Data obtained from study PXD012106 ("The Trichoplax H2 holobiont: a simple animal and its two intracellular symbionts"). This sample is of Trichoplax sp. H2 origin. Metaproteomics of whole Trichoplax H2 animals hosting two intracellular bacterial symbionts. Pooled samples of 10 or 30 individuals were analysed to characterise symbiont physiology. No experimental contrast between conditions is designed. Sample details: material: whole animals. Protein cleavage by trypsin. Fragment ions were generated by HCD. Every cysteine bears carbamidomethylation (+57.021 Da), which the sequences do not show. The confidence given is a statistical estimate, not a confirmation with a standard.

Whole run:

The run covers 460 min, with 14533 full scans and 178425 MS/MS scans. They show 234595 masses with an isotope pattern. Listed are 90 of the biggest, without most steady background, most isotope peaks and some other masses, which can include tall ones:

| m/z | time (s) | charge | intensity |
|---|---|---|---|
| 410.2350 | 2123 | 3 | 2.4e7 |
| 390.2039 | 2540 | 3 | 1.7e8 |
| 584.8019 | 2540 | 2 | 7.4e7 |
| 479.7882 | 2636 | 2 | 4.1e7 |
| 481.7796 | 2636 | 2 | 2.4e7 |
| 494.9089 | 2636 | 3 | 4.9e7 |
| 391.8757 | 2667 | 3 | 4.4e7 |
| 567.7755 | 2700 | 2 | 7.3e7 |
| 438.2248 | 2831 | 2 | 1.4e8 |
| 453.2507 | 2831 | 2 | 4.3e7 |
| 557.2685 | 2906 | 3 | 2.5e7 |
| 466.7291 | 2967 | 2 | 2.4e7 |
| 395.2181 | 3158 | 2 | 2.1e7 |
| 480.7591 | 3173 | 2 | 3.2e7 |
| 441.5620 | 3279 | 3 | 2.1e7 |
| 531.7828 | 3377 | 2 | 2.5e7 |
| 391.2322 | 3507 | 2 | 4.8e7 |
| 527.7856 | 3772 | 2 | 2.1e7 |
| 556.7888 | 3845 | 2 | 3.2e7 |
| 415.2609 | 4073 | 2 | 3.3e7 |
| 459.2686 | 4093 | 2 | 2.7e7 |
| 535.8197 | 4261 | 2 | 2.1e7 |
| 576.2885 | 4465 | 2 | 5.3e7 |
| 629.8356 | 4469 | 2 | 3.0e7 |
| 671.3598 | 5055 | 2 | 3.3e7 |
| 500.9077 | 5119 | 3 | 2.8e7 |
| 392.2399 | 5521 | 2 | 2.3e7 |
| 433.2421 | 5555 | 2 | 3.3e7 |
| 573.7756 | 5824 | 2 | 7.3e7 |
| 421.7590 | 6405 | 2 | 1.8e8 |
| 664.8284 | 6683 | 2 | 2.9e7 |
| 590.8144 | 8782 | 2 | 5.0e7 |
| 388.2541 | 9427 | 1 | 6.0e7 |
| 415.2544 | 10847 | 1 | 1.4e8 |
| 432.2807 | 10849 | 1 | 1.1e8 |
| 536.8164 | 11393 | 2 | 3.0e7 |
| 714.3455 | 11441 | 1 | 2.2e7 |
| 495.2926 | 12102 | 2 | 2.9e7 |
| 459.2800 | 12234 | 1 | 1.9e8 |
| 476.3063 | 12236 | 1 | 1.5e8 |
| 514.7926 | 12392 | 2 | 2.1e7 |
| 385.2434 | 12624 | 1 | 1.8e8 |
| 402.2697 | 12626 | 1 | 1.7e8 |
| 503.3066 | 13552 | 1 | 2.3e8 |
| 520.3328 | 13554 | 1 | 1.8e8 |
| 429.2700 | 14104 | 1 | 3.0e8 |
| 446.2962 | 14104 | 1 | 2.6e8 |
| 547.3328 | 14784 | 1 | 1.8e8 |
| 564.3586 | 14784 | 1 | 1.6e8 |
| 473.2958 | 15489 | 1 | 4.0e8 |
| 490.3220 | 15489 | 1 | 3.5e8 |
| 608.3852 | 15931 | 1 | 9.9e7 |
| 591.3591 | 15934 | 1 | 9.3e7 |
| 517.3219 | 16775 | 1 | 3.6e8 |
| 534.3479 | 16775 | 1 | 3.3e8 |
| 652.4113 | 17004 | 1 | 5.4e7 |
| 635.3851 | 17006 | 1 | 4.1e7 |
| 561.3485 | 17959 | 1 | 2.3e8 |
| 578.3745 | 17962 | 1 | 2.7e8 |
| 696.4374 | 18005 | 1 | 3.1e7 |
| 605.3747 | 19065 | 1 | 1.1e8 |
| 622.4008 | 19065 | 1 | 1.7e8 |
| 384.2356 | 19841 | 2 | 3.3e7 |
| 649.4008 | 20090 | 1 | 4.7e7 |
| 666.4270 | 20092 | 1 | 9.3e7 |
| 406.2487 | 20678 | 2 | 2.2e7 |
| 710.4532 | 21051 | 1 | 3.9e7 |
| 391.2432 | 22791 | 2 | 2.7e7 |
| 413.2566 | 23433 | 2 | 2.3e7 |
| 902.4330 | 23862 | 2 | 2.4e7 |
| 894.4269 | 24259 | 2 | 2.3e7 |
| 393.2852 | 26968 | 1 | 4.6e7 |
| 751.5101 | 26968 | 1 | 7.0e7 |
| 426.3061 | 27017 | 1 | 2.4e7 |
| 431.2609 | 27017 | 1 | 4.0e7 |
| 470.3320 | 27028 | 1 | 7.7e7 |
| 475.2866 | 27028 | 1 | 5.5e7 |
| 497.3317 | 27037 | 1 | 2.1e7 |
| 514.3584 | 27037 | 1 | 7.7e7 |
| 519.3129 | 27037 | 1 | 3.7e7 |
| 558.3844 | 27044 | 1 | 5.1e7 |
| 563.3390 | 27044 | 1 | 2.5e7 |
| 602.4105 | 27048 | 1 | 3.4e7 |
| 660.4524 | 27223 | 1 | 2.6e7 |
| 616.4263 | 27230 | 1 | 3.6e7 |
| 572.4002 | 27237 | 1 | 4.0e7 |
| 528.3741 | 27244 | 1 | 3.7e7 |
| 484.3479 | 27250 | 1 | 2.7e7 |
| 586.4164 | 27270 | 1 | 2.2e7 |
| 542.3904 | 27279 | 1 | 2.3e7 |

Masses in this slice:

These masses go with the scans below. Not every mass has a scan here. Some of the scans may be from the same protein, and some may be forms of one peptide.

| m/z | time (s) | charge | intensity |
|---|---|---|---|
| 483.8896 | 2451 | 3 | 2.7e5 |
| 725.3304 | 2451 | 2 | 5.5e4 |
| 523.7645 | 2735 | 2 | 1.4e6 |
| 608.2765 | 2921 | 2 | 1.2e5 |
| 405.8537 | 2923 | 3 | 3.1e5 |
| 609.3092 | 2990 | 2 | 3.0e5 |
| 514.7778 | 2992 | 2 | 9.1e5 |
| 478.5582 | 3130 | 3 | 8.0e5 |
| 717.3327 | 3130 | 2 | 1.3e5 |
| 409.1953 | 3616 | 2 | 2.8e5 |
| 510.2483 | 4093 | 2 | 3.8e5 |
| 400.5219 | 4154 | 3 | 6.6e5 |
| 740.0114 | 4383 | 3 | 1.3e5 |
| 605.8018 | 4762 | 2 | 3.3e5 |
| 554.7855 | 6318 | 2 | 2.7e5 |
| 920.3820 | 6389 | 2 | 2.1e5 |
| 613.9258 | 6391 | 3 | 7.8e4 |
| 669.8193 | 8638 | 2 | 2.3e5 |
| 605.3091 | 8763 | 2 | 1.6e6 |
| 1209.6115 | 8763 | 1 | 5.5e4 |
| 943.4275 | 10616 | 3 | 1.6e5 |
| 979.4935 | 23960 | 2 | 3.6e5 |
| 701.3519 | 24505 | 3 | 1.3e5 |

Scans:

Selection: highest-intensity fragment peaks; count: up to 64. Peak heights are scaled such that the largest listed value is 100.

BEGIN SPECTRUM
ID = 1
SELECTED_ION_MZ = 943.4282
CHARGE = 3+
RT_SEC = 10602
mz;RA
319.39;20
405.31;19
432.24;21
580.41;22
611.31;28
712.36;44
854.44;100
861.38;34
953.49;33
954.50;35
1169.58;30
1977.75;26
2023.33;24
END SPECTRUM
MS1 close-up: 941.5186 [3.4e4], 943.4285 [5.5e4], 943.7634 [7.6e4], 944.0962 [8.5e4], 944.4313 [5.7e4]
Peptide matches:
1. RSDSDAAASSSNYNSFSQVAATTTAYR [about even]
What each peak is:
mz,ion
611.31,y5
712.36,y6 +T
854.44,y8 +AA
953.49,y9 +V
861.38,b9
954.50,y9 iso1

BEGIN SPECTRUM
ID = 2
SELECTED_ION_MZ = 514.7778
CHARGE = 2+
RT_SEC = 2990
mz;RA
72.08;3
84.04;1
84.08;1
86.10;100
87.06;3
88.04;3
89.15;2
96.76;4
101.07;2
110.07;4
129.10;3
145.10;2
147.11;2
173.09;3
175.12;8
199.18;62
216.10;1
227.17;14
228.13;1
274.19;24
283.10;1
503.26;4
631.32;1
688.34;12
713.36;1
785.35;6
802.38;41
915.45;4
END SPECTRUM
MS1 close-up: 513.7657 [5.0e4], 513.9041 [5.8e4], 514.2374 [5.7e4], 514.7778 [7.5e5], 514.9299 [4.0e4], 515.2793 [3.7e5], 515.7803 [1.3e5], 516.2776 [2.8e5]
Peptide matches:
1. IINGQNDVR [almost certain]
What each peak is:
mz,ion
175.12,y1 +R
274.19,y2 +V
503.26,y4 +ND
631.32,y5 +Q
688.34,y6 +G
802.38,y7 +N
915.45,y8 +I
227.17,b2 +II
785.35,y7-NH3
199.18,a2
228.13,int(IN)
72.08,Imm-V
84.04,Imm-Q-NH3
86.10,Imm-L/I
87.06,Imm-N
88.04,Imm-D
101.07,Imm-Q

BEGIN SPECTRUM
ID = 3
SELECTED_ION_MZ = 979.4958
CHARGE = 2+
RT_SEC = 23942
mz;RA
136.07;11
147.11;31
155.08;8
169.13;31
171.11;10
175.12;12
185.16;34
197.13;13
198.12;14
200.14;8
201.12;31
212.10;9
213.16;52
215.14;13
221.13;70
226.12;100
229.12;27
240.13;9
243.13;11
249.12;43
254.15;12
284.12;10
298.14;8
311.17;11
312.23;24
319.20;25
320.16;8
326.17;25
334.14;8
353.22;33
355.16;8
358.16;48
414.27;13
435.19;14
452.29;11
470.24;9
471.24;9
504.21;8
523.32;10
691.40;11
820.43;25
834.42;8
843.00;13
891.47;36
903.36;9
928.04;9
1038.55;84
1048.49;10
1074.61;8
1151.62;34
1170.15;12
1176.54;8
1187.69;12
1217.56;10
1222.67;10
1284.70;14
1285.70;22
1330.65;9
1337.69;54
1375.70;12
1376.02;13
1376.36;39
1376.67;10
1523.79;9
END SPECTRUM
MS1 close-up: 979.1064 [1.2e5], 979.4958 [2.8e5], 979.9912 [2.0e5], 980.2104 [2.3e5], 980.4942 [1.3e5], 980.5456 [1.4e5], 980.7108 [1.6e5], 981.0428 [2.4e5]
Peptide matches:
1. TFADSVDALFAETSALTAK [almost certain]
What each peak is:
mz,ion
147.11,y1 +K
319.20,y3 +TA
691.40,y7
820.43,y8 +E
891.47,y9 +A
1038.55,y10 +F
1151.62,y11 +L
1222.67,y12 +A
1337.69,y13 +D
1523.79,y15 +SV
249.12,b2 +TF
320.16,b3 +A
435.19,b4 +D
200.14,y2-H2O
201.12,y2-NH3
414.27,y4-H2O
504.21,b5-H2O
221.13,a2
334.14,int(FAD)

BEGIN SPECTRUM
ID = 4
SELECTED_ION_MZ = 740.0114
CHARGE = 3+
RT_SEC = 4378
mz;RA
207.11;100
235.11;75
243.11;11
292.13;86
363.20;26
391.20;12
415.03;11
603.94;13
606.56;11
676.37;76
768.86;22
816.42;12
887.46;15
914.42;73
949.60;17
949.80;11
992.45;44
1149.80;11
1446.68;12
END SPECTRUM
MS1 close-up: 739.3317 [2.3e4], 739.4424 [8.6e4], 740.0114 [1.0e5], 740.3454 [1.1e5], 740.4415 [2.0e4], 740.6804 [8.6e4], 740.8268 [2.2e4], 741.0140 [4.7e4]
Peptide matches:
1. YAGVYECQATSTASNSPQRK [highly likely]
What each peak is:
mz,ion
816.42,y7
887.46,y8 +A
914.42,y16^2
992.45,y18^2 +GV
235.11,b2 +YA
292.13,b3 +G
391.20,b4 +V
207.11,a2
363.20,a4

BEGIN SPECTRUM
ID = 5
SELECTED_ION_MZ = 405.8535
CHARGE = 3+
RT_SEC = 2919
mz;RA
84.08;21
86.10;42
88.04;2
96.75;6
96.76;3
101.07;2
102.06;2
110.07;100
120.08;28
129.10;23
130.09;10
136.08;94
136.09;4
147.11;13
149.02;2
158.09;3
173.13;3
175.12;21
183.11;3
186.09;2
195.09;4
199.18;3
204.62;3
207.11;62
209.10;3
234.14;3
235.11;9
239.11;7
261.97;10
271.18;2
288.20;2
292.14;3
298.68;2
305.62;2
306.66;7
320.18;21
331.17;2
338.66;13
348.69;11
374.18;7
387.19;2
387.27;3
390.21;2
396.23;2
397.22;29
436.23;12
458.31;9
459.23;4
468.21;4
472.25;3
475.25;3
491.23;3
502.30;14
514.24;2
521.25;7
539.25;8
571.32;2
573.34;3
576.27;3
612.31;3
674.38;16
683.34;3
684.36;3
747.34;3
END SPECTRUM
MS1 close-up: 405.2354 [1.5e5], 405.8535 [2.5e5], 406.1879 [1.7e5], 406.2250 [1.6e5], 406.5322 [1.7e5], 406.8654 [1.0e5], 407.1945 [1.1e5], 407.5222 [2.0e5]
Peptide matches:
1. AYSFAHASM(ox)SK [almost certain]
What each peak is:
mz,ion
147.11,y1 +K
234.14,y2 +S
468.21,y4 +SM(ox)
539.25,y5 +A
338.66,y6^2 +H
747.34,y7 +A
374.18,y7^2
491.23,y9^2 +SF
235.11,b2 +AY
129.10,y1-H2O
130.09,y1-NH3
475.25,y5-CH4SO
612.31,y6-CH4SO
306.66,y6-CH4SO^2
683.34,y7-CH4SO
459.23,y9-CH4SO^2
207.11,a2
209.10,int(AH)
84.08,Imm-K-NH3
110.07,Imm-H
120.08,Imm-F
136.08,Imm-Y

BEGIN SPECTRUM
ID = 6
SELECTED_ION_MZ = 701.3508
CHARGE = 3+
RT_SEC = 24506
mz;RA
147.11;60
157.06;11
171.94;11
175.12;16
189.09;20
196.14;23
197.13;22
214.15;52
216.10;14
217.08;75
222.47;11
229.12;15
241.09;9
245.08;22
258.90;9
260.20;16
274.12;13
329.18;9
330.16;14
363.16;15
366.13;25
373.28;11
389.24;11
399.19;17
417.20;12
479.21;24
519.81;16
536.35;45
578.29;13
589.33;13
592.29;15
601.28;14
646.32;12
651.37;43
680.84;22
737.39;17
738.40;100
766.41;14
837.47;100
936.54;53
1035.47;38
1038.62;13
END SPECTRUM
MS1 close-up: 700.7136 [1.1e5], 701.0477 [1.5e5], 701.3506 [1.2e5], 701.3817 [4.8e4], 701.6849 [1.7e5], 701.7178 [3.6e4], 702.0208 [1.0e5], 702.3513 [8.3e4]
Peptide matches:
1. SELSQFVDEMVVSDYLIK [almost certain]
What each peak is:
mz,ion
147.11,y1 +K
260.20,y2 +I
373.28,y3 +L
536.35,y4 +Y
651.37,y5 +D
738.40,y6 +S
837.47,y7 +V
936.54,y8 +V
217.08,b2 +SE
330.16,b3 +L
417.20,b4 +S
1035.47,b9
399.19,b4-H2O
189.09,a2
216.10,int(SQ)
245.08,int(DE)
329.18,int(LSQ)
363.16,int(SQF)
366.13,int(SDY)
479.21,int(SDYL)

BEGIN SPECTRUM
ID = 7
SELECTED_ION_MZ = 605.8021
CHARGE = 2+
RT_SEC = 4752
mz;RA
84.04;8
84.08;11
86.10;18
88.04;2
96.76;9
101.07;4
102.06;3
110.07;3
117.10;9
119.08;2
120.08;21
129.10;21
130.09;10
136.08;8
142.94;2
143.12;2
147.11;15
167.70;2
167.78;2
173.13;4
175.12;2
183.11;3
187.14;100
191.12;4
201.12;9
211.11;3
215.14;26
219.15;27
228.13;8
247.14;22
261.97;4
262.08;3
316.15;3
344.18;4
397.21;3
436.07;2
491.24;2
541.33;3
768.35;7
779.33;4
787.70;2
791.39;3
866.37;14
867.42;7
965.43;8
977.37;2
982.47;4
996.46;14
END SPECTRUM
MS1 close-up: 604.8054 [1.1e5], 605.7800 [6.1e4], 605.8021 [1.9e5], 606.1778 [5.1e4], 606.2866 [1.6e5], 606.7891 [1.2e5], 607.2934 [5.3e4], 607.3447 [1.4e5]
Peptide matches:
1. TIEVNEQSYK [almost certain]
What each peak is:
mz,ion
147.11,y1 +K
397.21,y3 +SY
768.35,y6 +NEQ
867.42,y7 +V
996.46,y8 +E
215.14,b2 +TI
344.18,b3 +E
129.10,y1-H2O
130.09,y1-NH3
187.14,a2
84.04,Imm-E-H2O
84.08,Imm-K-NH3
86.10,Imm-L/I
101.07,Imm-Q
102.06,Imm-E
136.08,Imm-Y

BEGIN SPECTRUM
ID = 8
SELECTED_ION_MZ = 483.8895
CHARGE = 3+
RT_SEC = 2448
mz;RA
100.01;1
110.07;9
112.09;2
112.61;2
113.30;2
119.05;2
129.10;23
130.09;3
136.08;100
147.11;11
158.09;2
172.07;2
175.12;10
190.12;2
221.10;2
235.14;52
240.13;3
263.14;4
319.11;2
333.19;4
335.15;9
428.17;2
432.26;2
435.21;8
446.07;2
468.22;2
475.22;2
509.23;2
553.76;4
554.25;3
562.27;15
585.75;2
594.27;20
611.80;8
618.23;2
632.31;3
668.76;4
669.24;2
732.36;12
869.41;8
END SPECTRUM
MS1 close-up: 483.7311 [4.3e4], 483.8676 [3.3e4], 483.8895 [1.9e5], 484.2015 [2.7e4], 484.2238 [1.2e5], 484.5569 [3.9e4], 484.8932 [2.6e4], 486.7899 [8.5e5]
Peptide matches:
1. YVGNM(ox)HGNEVTGR [almost certain]
What each peak is:
mz,ion
175.12,y1 +R
333.19,y3 +TG
432.26,y4 +V
732.36,y7 +GNE
869.41,y8 +H
435.21,y8^2
594.27,y11^2 +GNM(ox)
263.14,b2 +YV
158.09,y1-NH3
562.27,y11-CH4SO^2
585.75,y11-NH3^2
235.14,a2
172.07,int(GN)
319.11,int(GNM(ox))
110.07,Imm-H
112.09,Imm-R-NH3
136.08,Imm-Y

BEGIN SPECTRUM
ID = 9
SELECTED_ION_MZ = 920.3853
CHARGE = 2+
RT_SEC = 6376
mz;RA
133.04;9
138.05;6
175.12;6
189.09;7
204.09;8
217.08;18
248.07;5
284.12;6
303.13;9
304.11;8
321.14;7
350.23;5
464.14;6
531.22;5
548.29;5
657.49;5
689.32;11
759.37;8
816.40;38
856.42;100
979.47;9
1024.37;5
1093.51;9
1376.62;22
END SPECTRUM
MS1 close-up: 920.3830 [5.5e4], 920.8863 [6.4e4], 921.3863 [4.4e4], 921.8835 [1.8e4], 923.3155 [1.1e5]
Peptide matches:
1. TDSCPADNYGPNCQLK [almost certain]
What each peak is:
mz,ion
548.29,y4
759.37,y6 +PN
816.40,y7 +G
979.47,y8 +Y
1093.51,y9 +N
1376.62,y12 +PAD
217.08,b2 +TD
304.11,b3 +S
464.14,b4 +C
1024.37,b9
189.09,a2
248.07,int(SC)
284.12,int(PAD)
133.04,Imm-C(cam)

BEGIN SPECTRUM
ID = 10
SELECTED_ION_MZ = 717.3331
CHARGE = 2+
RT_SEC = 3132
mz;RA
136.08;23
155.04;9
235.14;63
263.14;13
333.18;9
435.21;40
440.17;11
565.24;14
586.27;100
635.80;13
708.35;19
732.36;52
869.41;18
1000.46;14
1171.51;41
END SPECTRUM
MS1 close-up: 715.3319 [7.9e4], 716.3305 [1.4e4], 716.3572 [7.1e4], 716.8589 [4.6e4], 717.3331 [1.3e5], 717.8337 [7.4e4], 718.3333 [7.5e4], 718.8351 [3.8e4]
Relative to scan 8, this peptide measures about 16.00 Da lighter. The peaks in common include scan 8's b2, y3, y7, y8 and y8^2. Shifted by that mass, divided by the ion's charge: that scan's y11^2 to 586.27.
Peptide matches:
1. YVGNMHGNEVTGR [almost certain]
What each peak is:
mz,ion
333.18,y3 +TGR
732.36,y7
869.41,y8 +H
435.21,y8^2
1000.46,y9 +M
1171.51,y11 +GN
586.27,y11^2
635.80,y12^2 +V
263.14,b2 +YV
565.24,b5 +GNM
235.14,a2
440.17,int(GNMH)
136.08,Imm-Y

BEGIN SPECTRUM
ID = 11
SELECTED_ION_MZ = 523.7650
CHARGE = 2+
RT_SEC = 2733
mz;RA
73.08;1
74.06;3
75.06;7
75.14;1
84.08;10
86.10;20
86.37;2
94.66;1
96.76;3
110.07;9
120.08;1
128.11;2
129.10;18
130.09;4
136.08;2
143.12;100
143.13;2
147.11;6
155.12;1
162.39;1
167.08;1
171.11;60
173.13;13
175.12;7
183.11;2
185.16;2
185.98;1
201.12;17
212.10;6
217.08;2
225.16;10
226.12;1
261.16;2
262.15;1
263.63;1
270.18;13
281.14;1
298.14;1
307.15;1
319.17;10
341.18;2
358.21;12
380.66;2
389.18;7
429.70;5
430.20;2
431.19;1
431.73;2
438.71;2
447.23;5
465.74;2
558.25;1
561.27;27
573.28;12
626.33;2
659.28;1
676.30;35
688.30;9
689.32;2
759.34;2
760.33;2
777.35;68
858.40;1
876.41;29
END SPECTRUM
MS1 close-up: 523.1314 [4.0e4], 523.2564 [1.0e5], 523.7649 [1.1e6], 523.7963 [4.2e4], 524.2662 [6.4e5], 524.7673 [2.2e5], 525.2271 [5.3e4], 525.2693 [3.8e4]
Peptide matches:
1. GIVTDNQGSR [almost certain]
What each peak is:
mz,ion
175.12,y1 +R
262.15,y2 +S
319.17,y3 +G
447.23,y4 +Q
561.27,y5 +N
281.14,y5^2
676.30,y6 +D
777.35,y7 +T
389.18,y7^2
876.41,y8 +V
438.71,y8^2
171.11,b2 +GI
270.18,b3 +V
659.28,y6-NH3
759.34,y7-H2O
760.33,y7-NH3
380.66,y7-NH3^2
858.40,y8-H2O
429.70,y8-H2O^2
143.12,a2
173.13,int(VT-CO)
183.11,int(VT-H2O)
201.12,int(VT)
217.08,int(TD)
74.06,Imm-T
86.10,Imm-L/I

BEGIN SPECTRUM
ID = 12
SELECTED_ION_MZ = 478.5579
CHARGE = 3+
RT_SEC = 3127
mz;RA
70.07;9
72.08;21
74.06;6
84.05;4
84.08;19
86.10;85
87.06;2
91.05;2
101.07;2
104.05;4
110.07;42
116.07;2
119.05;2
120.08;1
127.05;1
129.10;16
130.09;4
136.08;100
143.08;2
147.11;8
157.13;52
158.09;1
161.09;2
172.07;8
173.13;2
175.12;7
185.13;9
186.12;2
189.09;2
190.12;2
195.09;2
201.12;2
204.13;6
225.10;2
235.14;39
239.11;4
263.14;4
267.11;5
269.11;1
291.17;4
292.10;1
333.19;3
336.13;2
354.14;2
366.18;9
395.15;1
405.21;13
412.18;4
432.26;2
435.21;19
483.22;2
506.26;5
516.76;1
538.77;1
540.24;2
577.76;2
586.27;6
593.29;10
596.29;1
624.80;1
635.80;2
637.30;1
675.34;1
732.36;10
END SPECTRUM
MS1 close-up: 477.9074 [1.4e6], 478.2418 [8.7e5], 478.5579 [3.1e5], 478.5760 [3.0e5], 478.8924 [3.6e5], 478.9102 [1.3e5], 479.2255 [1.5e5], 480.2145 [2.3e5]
Same neutral mass as scan 10, in a different charge state and at about the same time. Recurring here: that scan's b2, y3, y7, y8^2, y11^2 and y12^2.
Peptide matches:
1. YVGNMHGNEVTGR [almost certain]
What each peak is:
mz,ion
175.12,y1 +R
333.19,y3 +TG
432.26,y4 +V
675.34,y6 +NE
732.36,y7 +G
435.21,y8^2 +H
586.27,y11^2 +GNM
635.80,y12^2 +V
263.14,b2 +YV
158.09,y1-NH3
577.76,y11-NH3^2
235.14,a2
172.07,int(GN)
173.13,int(VT-CO)
195.09,int(HG)
201.12,int(VT)
269.11,int(MH)
72.08,Imm-V
74.06,Imm-T
84.05,Imm-E-H2O
87.06,Imm-N
104.05,Imm-M
110.07,Imm-H
136.08,Imm-Y
Apparently also in the isolation window: ALDTHSTISTGGSGK (3+, m/z 477.91): y1 147.11, b2 185.13, y2 204.13, y3 291.17, y5 405.21, y6 506.26, y7 593.29

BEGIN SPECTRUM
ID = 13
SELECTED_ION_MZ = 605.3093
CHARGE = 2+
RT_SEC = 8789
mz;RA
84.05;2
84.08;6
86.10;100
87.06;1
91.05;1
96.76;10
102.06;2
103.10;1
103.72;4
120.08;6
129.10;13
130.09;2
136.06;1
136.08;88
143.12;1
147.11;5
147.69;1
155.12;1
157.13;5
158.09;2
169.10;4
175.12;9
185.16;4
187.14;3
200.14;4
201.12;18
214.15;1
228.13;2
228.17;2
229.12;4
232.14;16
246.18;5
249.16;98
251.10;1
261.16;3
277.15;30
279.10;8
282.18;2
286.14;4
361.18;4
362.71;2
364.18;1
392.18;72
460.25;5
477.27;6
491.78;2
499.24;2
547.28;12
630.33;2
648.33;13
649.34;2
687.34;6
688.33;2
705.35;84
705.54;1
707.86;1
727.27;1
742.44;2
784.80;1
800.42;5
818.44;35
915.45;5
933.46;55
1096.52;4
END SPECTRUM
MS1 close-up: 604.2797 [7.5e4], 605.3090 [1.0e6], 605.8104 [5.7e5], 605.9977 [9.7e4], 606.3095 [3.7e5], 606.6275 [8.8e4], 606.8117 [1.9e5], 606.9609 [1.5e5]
Peptide matches:
1. LYDIGTSVEGR [almost certain]
What each peak is:
mz,ion
175.12,y1 +R
232.14,y2 +G
361.18,y3 +E
460.25,y4 +V
547.28,y5 +S
648.33,y6 +T
705.35,y7 +G
818.44,y8 +I
933.46,y9 +D
1096.52,y10 +Y
277.15,b2 +LY
392.18,b3 +D
158.09,y1-NH3
687.34,y7-H2O
688.33,y7-NH3
800.42,y8-H2O
915.45,y9-H2O
249.16,a2
364.18,a3
201.12,int(DI-CO)
229.12,int(DI)
251.10,int(YD-CO)
279.10,int(YD)
286.14,int(DIG)
84.05,Imm-E-H2O
86.10,Imm-L/I
102.06,Imm-E
136.08,Imm-Y

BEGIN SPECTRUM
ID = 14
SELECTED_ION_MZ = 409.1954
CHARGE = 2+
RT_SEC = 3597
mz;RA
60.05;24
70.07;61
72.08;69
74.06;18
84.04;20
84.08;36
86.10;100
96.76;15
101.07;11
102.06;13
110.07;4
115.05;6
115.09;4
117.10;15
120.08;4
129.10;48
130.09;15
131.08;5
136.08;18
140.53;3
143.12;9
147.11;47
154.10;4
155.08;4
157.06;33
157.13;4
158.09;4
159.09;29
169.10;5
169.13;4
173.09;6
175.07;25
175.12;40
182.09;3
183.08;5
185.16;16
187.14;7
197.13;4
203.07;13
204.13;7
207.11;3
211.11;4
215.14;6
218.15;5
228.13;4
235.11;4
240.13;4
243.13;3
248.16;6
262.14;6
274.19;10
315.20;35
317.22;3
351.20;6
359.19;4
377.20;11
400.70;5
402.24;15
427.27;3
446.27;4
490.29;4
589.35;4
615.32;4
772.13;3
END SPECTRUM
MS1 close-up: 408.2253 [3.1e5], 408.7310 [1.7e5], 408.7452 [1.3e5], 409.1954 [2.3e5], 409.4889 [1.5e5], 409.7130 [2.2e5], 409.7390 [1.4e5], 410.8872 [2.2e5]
Peptide matches:
1. SDWNPAK [more likely than not]
What each peak is:
mz,ion
147.11,y1 +K
218.15,y2 +A
315.20,y3 +P
615.32,y5 +WN
203.07,b2 +SD
129.10,y1-H2O
130.09,y1-NH3
60.05,a1
175.07,a2
70.07,Imm-P
84.08,Imm-K-NH3
159.09,Imm-W

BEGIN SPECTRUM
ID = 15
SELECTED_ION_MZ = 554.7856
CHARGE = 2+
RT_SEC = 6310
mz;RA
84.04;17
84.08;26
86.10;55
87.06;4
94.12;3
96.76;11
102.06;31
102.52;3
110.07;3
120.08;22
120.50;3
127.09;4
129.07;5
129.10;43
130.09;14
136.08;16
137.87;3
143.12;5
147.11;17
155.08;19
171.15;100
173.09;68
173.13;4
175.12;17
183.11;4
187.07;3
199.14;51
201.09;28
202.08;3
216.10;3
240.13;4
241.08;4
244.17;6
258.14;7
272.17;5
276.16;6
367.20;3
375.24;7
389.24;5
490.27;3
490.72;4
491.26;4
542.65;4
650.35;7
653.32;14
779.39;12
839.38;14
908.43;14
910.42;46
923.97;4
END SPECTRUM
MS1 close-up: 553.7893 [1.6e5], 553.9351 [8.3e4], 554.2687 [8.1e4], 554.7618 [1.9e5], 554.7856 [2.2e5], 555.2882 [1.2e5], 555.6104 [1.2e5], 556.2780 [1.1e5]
Peptide matches:
1. VVAGEYDLSR [almost certain]
What each peak is:
mz,ion
175.12,y1 +R
375.24,y3 +LS
490.27,y4 +D
653.32,y5 +Y
839.38,y7 +GE
910.42,y8 +A
199.14,b2 +VV
171.15,a2
129.07,int(AG)
187.07,int(GE)
84.04,Imm-E-H2O
86.10,Imm-L/I
102.06,Imm-E
136.08,Imm-Y

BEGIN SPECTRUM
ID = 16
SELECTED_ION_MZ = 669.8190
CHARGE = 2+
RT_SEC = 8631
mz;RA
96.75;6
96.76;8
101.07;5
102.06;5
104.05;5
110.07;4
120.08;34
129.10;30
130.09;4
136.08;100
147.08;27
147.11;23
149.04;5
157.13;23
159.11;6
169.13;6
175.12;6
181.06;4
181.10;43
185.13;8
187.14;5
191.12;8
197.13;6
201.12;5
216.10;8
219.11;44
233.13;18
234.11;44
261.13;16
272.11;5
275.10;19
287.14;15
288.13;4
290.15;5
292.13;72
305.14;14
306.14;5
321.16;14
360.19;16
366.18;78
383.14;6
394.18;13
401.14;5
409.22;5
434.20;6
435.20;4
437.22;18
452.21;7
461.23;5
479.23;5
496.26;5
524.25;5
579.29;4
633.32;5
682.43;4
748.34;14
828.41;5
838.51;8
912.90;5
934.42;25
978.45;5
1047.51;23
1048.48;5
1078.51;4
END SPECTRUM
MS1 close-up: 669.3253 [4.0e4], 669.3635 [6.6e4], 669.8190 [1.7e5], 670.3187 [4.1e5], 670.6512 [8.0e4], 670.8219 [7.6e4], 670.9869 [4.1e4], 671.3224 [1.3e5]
Peptide matches:
1. YQIWDTAGQEK [almost certain]
What each peak is:
mz,ion
147.11,y1 +K
461.23,y4 +GQE
633.32,y6 +TA
748.34,y7 +D
934.42,y8 +W
1047.51,y9 +I
292.13,b2 +YQ
129.10,y1-H2O
130.09,y1-NH3
275.10,b2-NH3
101.07,Imm-Q
102.06,Imm-E
136.08,Imm-Y

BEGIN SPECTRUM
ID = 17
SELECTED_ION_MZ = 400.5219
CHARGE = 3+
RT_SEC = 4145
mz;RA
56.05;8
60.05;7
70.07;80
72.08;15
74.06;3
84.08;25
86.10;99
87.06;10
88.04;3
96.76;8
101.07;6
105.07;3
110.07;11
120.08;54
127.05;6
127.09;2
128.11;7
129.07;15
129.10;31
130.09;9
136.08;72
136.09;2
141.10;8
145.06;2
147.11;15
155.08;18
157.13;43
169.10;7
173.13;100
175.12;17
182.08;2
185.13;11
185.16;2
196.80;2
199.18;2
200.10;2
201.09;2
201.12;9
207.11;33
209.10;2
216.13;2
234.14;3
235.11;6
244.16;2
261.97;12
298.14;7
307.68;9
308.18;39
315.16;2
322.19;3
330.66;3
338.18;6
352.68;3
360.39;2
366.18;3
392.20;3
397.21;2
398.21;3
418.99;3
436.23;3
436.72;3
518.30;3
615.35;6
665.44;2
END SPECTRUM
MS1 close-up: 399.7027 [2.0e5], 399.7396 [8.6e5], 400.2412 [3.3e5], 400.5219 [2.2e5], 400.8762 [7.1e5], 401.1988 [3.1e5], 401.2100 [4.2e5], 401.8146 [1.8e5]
Against scan 5, the neutral mass is about 15.99 Da lighter. Shared peaks include that scan's b2, y1 and y2. Moved by the same mass, divided by the ion's charge: that scan's y6^2 to 330.66, y7^2 to 366.18.
Peptide matches:
1. AYSFAHASMSK [highly likely]
What each peak is:
mz,ion
147.11,y1 +K
74.06,y1^2
234.14,y2 +S
330.66,y6^2
366.18,y7^2 +A
235.11,b2 +AY
129.10,y1-H2O
130.09,y1-NH3
216.13,y2-H2O
207.11,a2
60.05,Imm-S
84.08,Imm-K-NH3
110.07,Imm-H
120.08,Imm-F
136.08,Imm-Y

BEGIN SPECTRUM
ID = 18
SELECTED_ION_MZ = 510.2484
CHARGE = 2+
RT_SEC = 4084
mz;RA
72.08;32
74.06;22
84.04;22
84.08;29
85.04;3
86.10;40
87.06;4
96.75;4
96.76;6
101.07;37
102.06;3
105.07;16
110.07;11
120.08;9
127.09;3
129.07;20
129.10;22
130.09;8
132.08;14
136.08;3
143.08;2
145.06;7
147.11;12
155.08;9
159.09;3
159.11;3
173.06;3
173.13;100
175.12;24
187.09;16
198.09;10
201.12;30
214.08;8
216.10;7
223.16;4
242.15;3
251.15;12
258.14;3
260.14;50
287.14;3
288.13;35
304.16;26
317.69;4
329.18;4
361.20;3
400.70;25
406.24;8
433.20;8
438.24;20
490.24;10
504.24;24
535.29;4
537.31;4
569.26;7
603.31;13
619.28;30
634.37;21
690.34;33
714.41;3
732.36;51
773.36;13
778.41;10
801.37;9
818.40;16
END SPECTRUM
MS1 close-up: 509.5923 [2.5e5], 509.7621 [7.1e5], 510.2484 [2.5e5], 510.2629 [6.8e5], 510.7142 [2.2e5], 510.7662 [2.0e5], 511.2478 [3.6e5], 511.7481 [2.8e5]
Peptide matches:
1. TWIENNSR [highly likely]
What each peak is:
mz,ion
175.12,y1 +R
490.24,y4 +NNS
619.28,y5 +E
732.36,y6 +I
288.13,b2 +TW
74.06,a1
260.14,a2
84.04,Imm-E-H2O
86.10,Imm-L/I
87.06,Imm-N
102.06,Imm-E
159.09,Imm-W
Apparently also in the isolation window: SLQSVAEER (2+, m/z 509.76): b2 201.12, y2 304.16, b3 329.18, y3 433.20, y4 504.24, y5 603.31, y6 690.34, y7 818.40

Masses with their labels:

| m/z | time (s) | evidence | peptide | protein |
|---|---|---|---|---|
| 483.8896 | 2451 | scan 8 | YVGNM(ox)HGNEVTGR | Peptidase M14 domain-containing protein (B3RVR7) |
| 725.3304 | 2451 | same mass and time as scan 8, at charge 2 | YVGNM(ox)HGNEVTGR | Peptidase M14 domain-containing protein (B3RVR7) |
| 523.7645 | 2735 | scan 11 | GIVTDNQGSR | Peptidase M14 domain-containing protein (B3RVR7) |
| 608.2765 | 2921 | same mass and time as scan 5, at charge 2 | AYSFAHASM(ox)SK | Peptidase M14 domain-containing protein (B3RVR7) |
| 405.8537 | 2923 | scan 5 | AYSFAHASM(ox)SK | Peptidase M14 domain-containing protein (B3RVR7) |
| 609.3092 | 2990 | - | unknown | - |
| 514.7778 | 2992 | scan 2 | IINGQNDVR | Peptidase S1 domain-containing protein (B3RWR7) |
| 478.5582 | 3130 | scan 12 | YVGNMHGNEVTGR | Peptidase M14 domain-containing protein (B3RVR7) |
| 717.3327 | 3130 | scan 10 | YVGNMHGNEVTGR | Peptidase M14 domain-containing protein (B3RVR7) |
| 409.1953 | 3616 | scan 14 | SDWNPAK (uncertain) | Peptidase S1 domain-containing protein (B3RWR7), if the peptide is right |
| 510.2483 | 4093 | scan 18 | TWIENNSR | Peptidase S1 domain-containing protein (B3RWR7) |
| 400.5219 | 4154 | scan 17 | AYSFAHASMSK | Peptidase M14 domain-containing protein (B3RVR7) |
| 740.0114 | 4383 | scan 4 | YAGVYECQATSTASNSPQRK | protein-tyrosine-phosphatase (B3S1N2) |
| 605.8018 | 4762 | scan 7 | TIEVNEQSYK | Uncharacterized protein (B3RVN8) |
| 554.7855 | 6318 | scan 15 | VVAGEYDLSR | a variant or close relative of Peptidase S1 domain-containing protein (B3RWR7) |
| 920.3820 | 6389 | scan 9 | TDSCPADNYGPNCQLK | protein-tyrosine-phosphatase (B3S1N2) |
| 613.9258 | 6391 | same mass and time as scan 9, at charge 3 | TDSCPADNYGPNCQLK | protein-tyrosine-phosphatase (B3S1N2) |
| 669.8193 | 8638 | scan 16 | YQIWDTAGQEK | Uncharacterized protein (B3RVN8) |
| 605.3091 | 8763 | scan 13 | LYDIGTSVEGR | Peptidase M14 domain-containing protein (B3RVR7) |
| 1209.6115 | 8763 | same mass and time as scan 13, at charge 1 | LYDIGTSVEGR | Peptidase M14 domain-containing protein (B3RVR7) |
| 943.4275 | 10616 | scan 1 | RSDSDAAASSSNYNSFSQVAATTTAYR (uncertain) | Peptidase S1 domain-containing protein (B3RWR7), if the peptide is right |
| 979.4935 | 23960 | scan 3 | TFADSVDALFAETSALTAK | Uncharacterized protein (B3RVN8) |
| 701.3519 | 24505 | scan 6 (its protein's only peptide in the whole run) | SELSQFVDEMVVSDYLIK | Vacuolar protein sorting-associated protein 52 homolog (B3RP78) (rests on one peptide) |

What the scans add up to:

- Scans 2, 15 and 18: 3 peptides of Peptidase S1 domain-containing protein (TRIADDRAFT_63971, B3RWR7, Trichoplax adhaerens) or of its close relatives. Scans 1 and 14 may belong here too.
- Scans 3, 7 and 16: 3 peptides of Uncharacterized protein (TRIADDRAFT_50216, B3RVN8, Trichoplax adhaerens). These scans cover residues 46-66 and 135-153 of its 163 residues.
- Scans 4 and 9: 2 peptides of protein-tyrosine-phosphatase (TRIADDRAFT_57823, B3S1N2, Trichoplax adhaerens). These scans cover residues 65-84 and 257-272 of its 955 residues.
- Scans 5, 8, 10, 11, 12, 13 and 17: 4 peptides of Peptidase M14 domain-containing protein (TRIADDRAFT_35864, B3RVR7, Trichoplax adhaerens). These scans cover residues 14-24, 47-59, 199-209 and 289-298 of its 384 residues.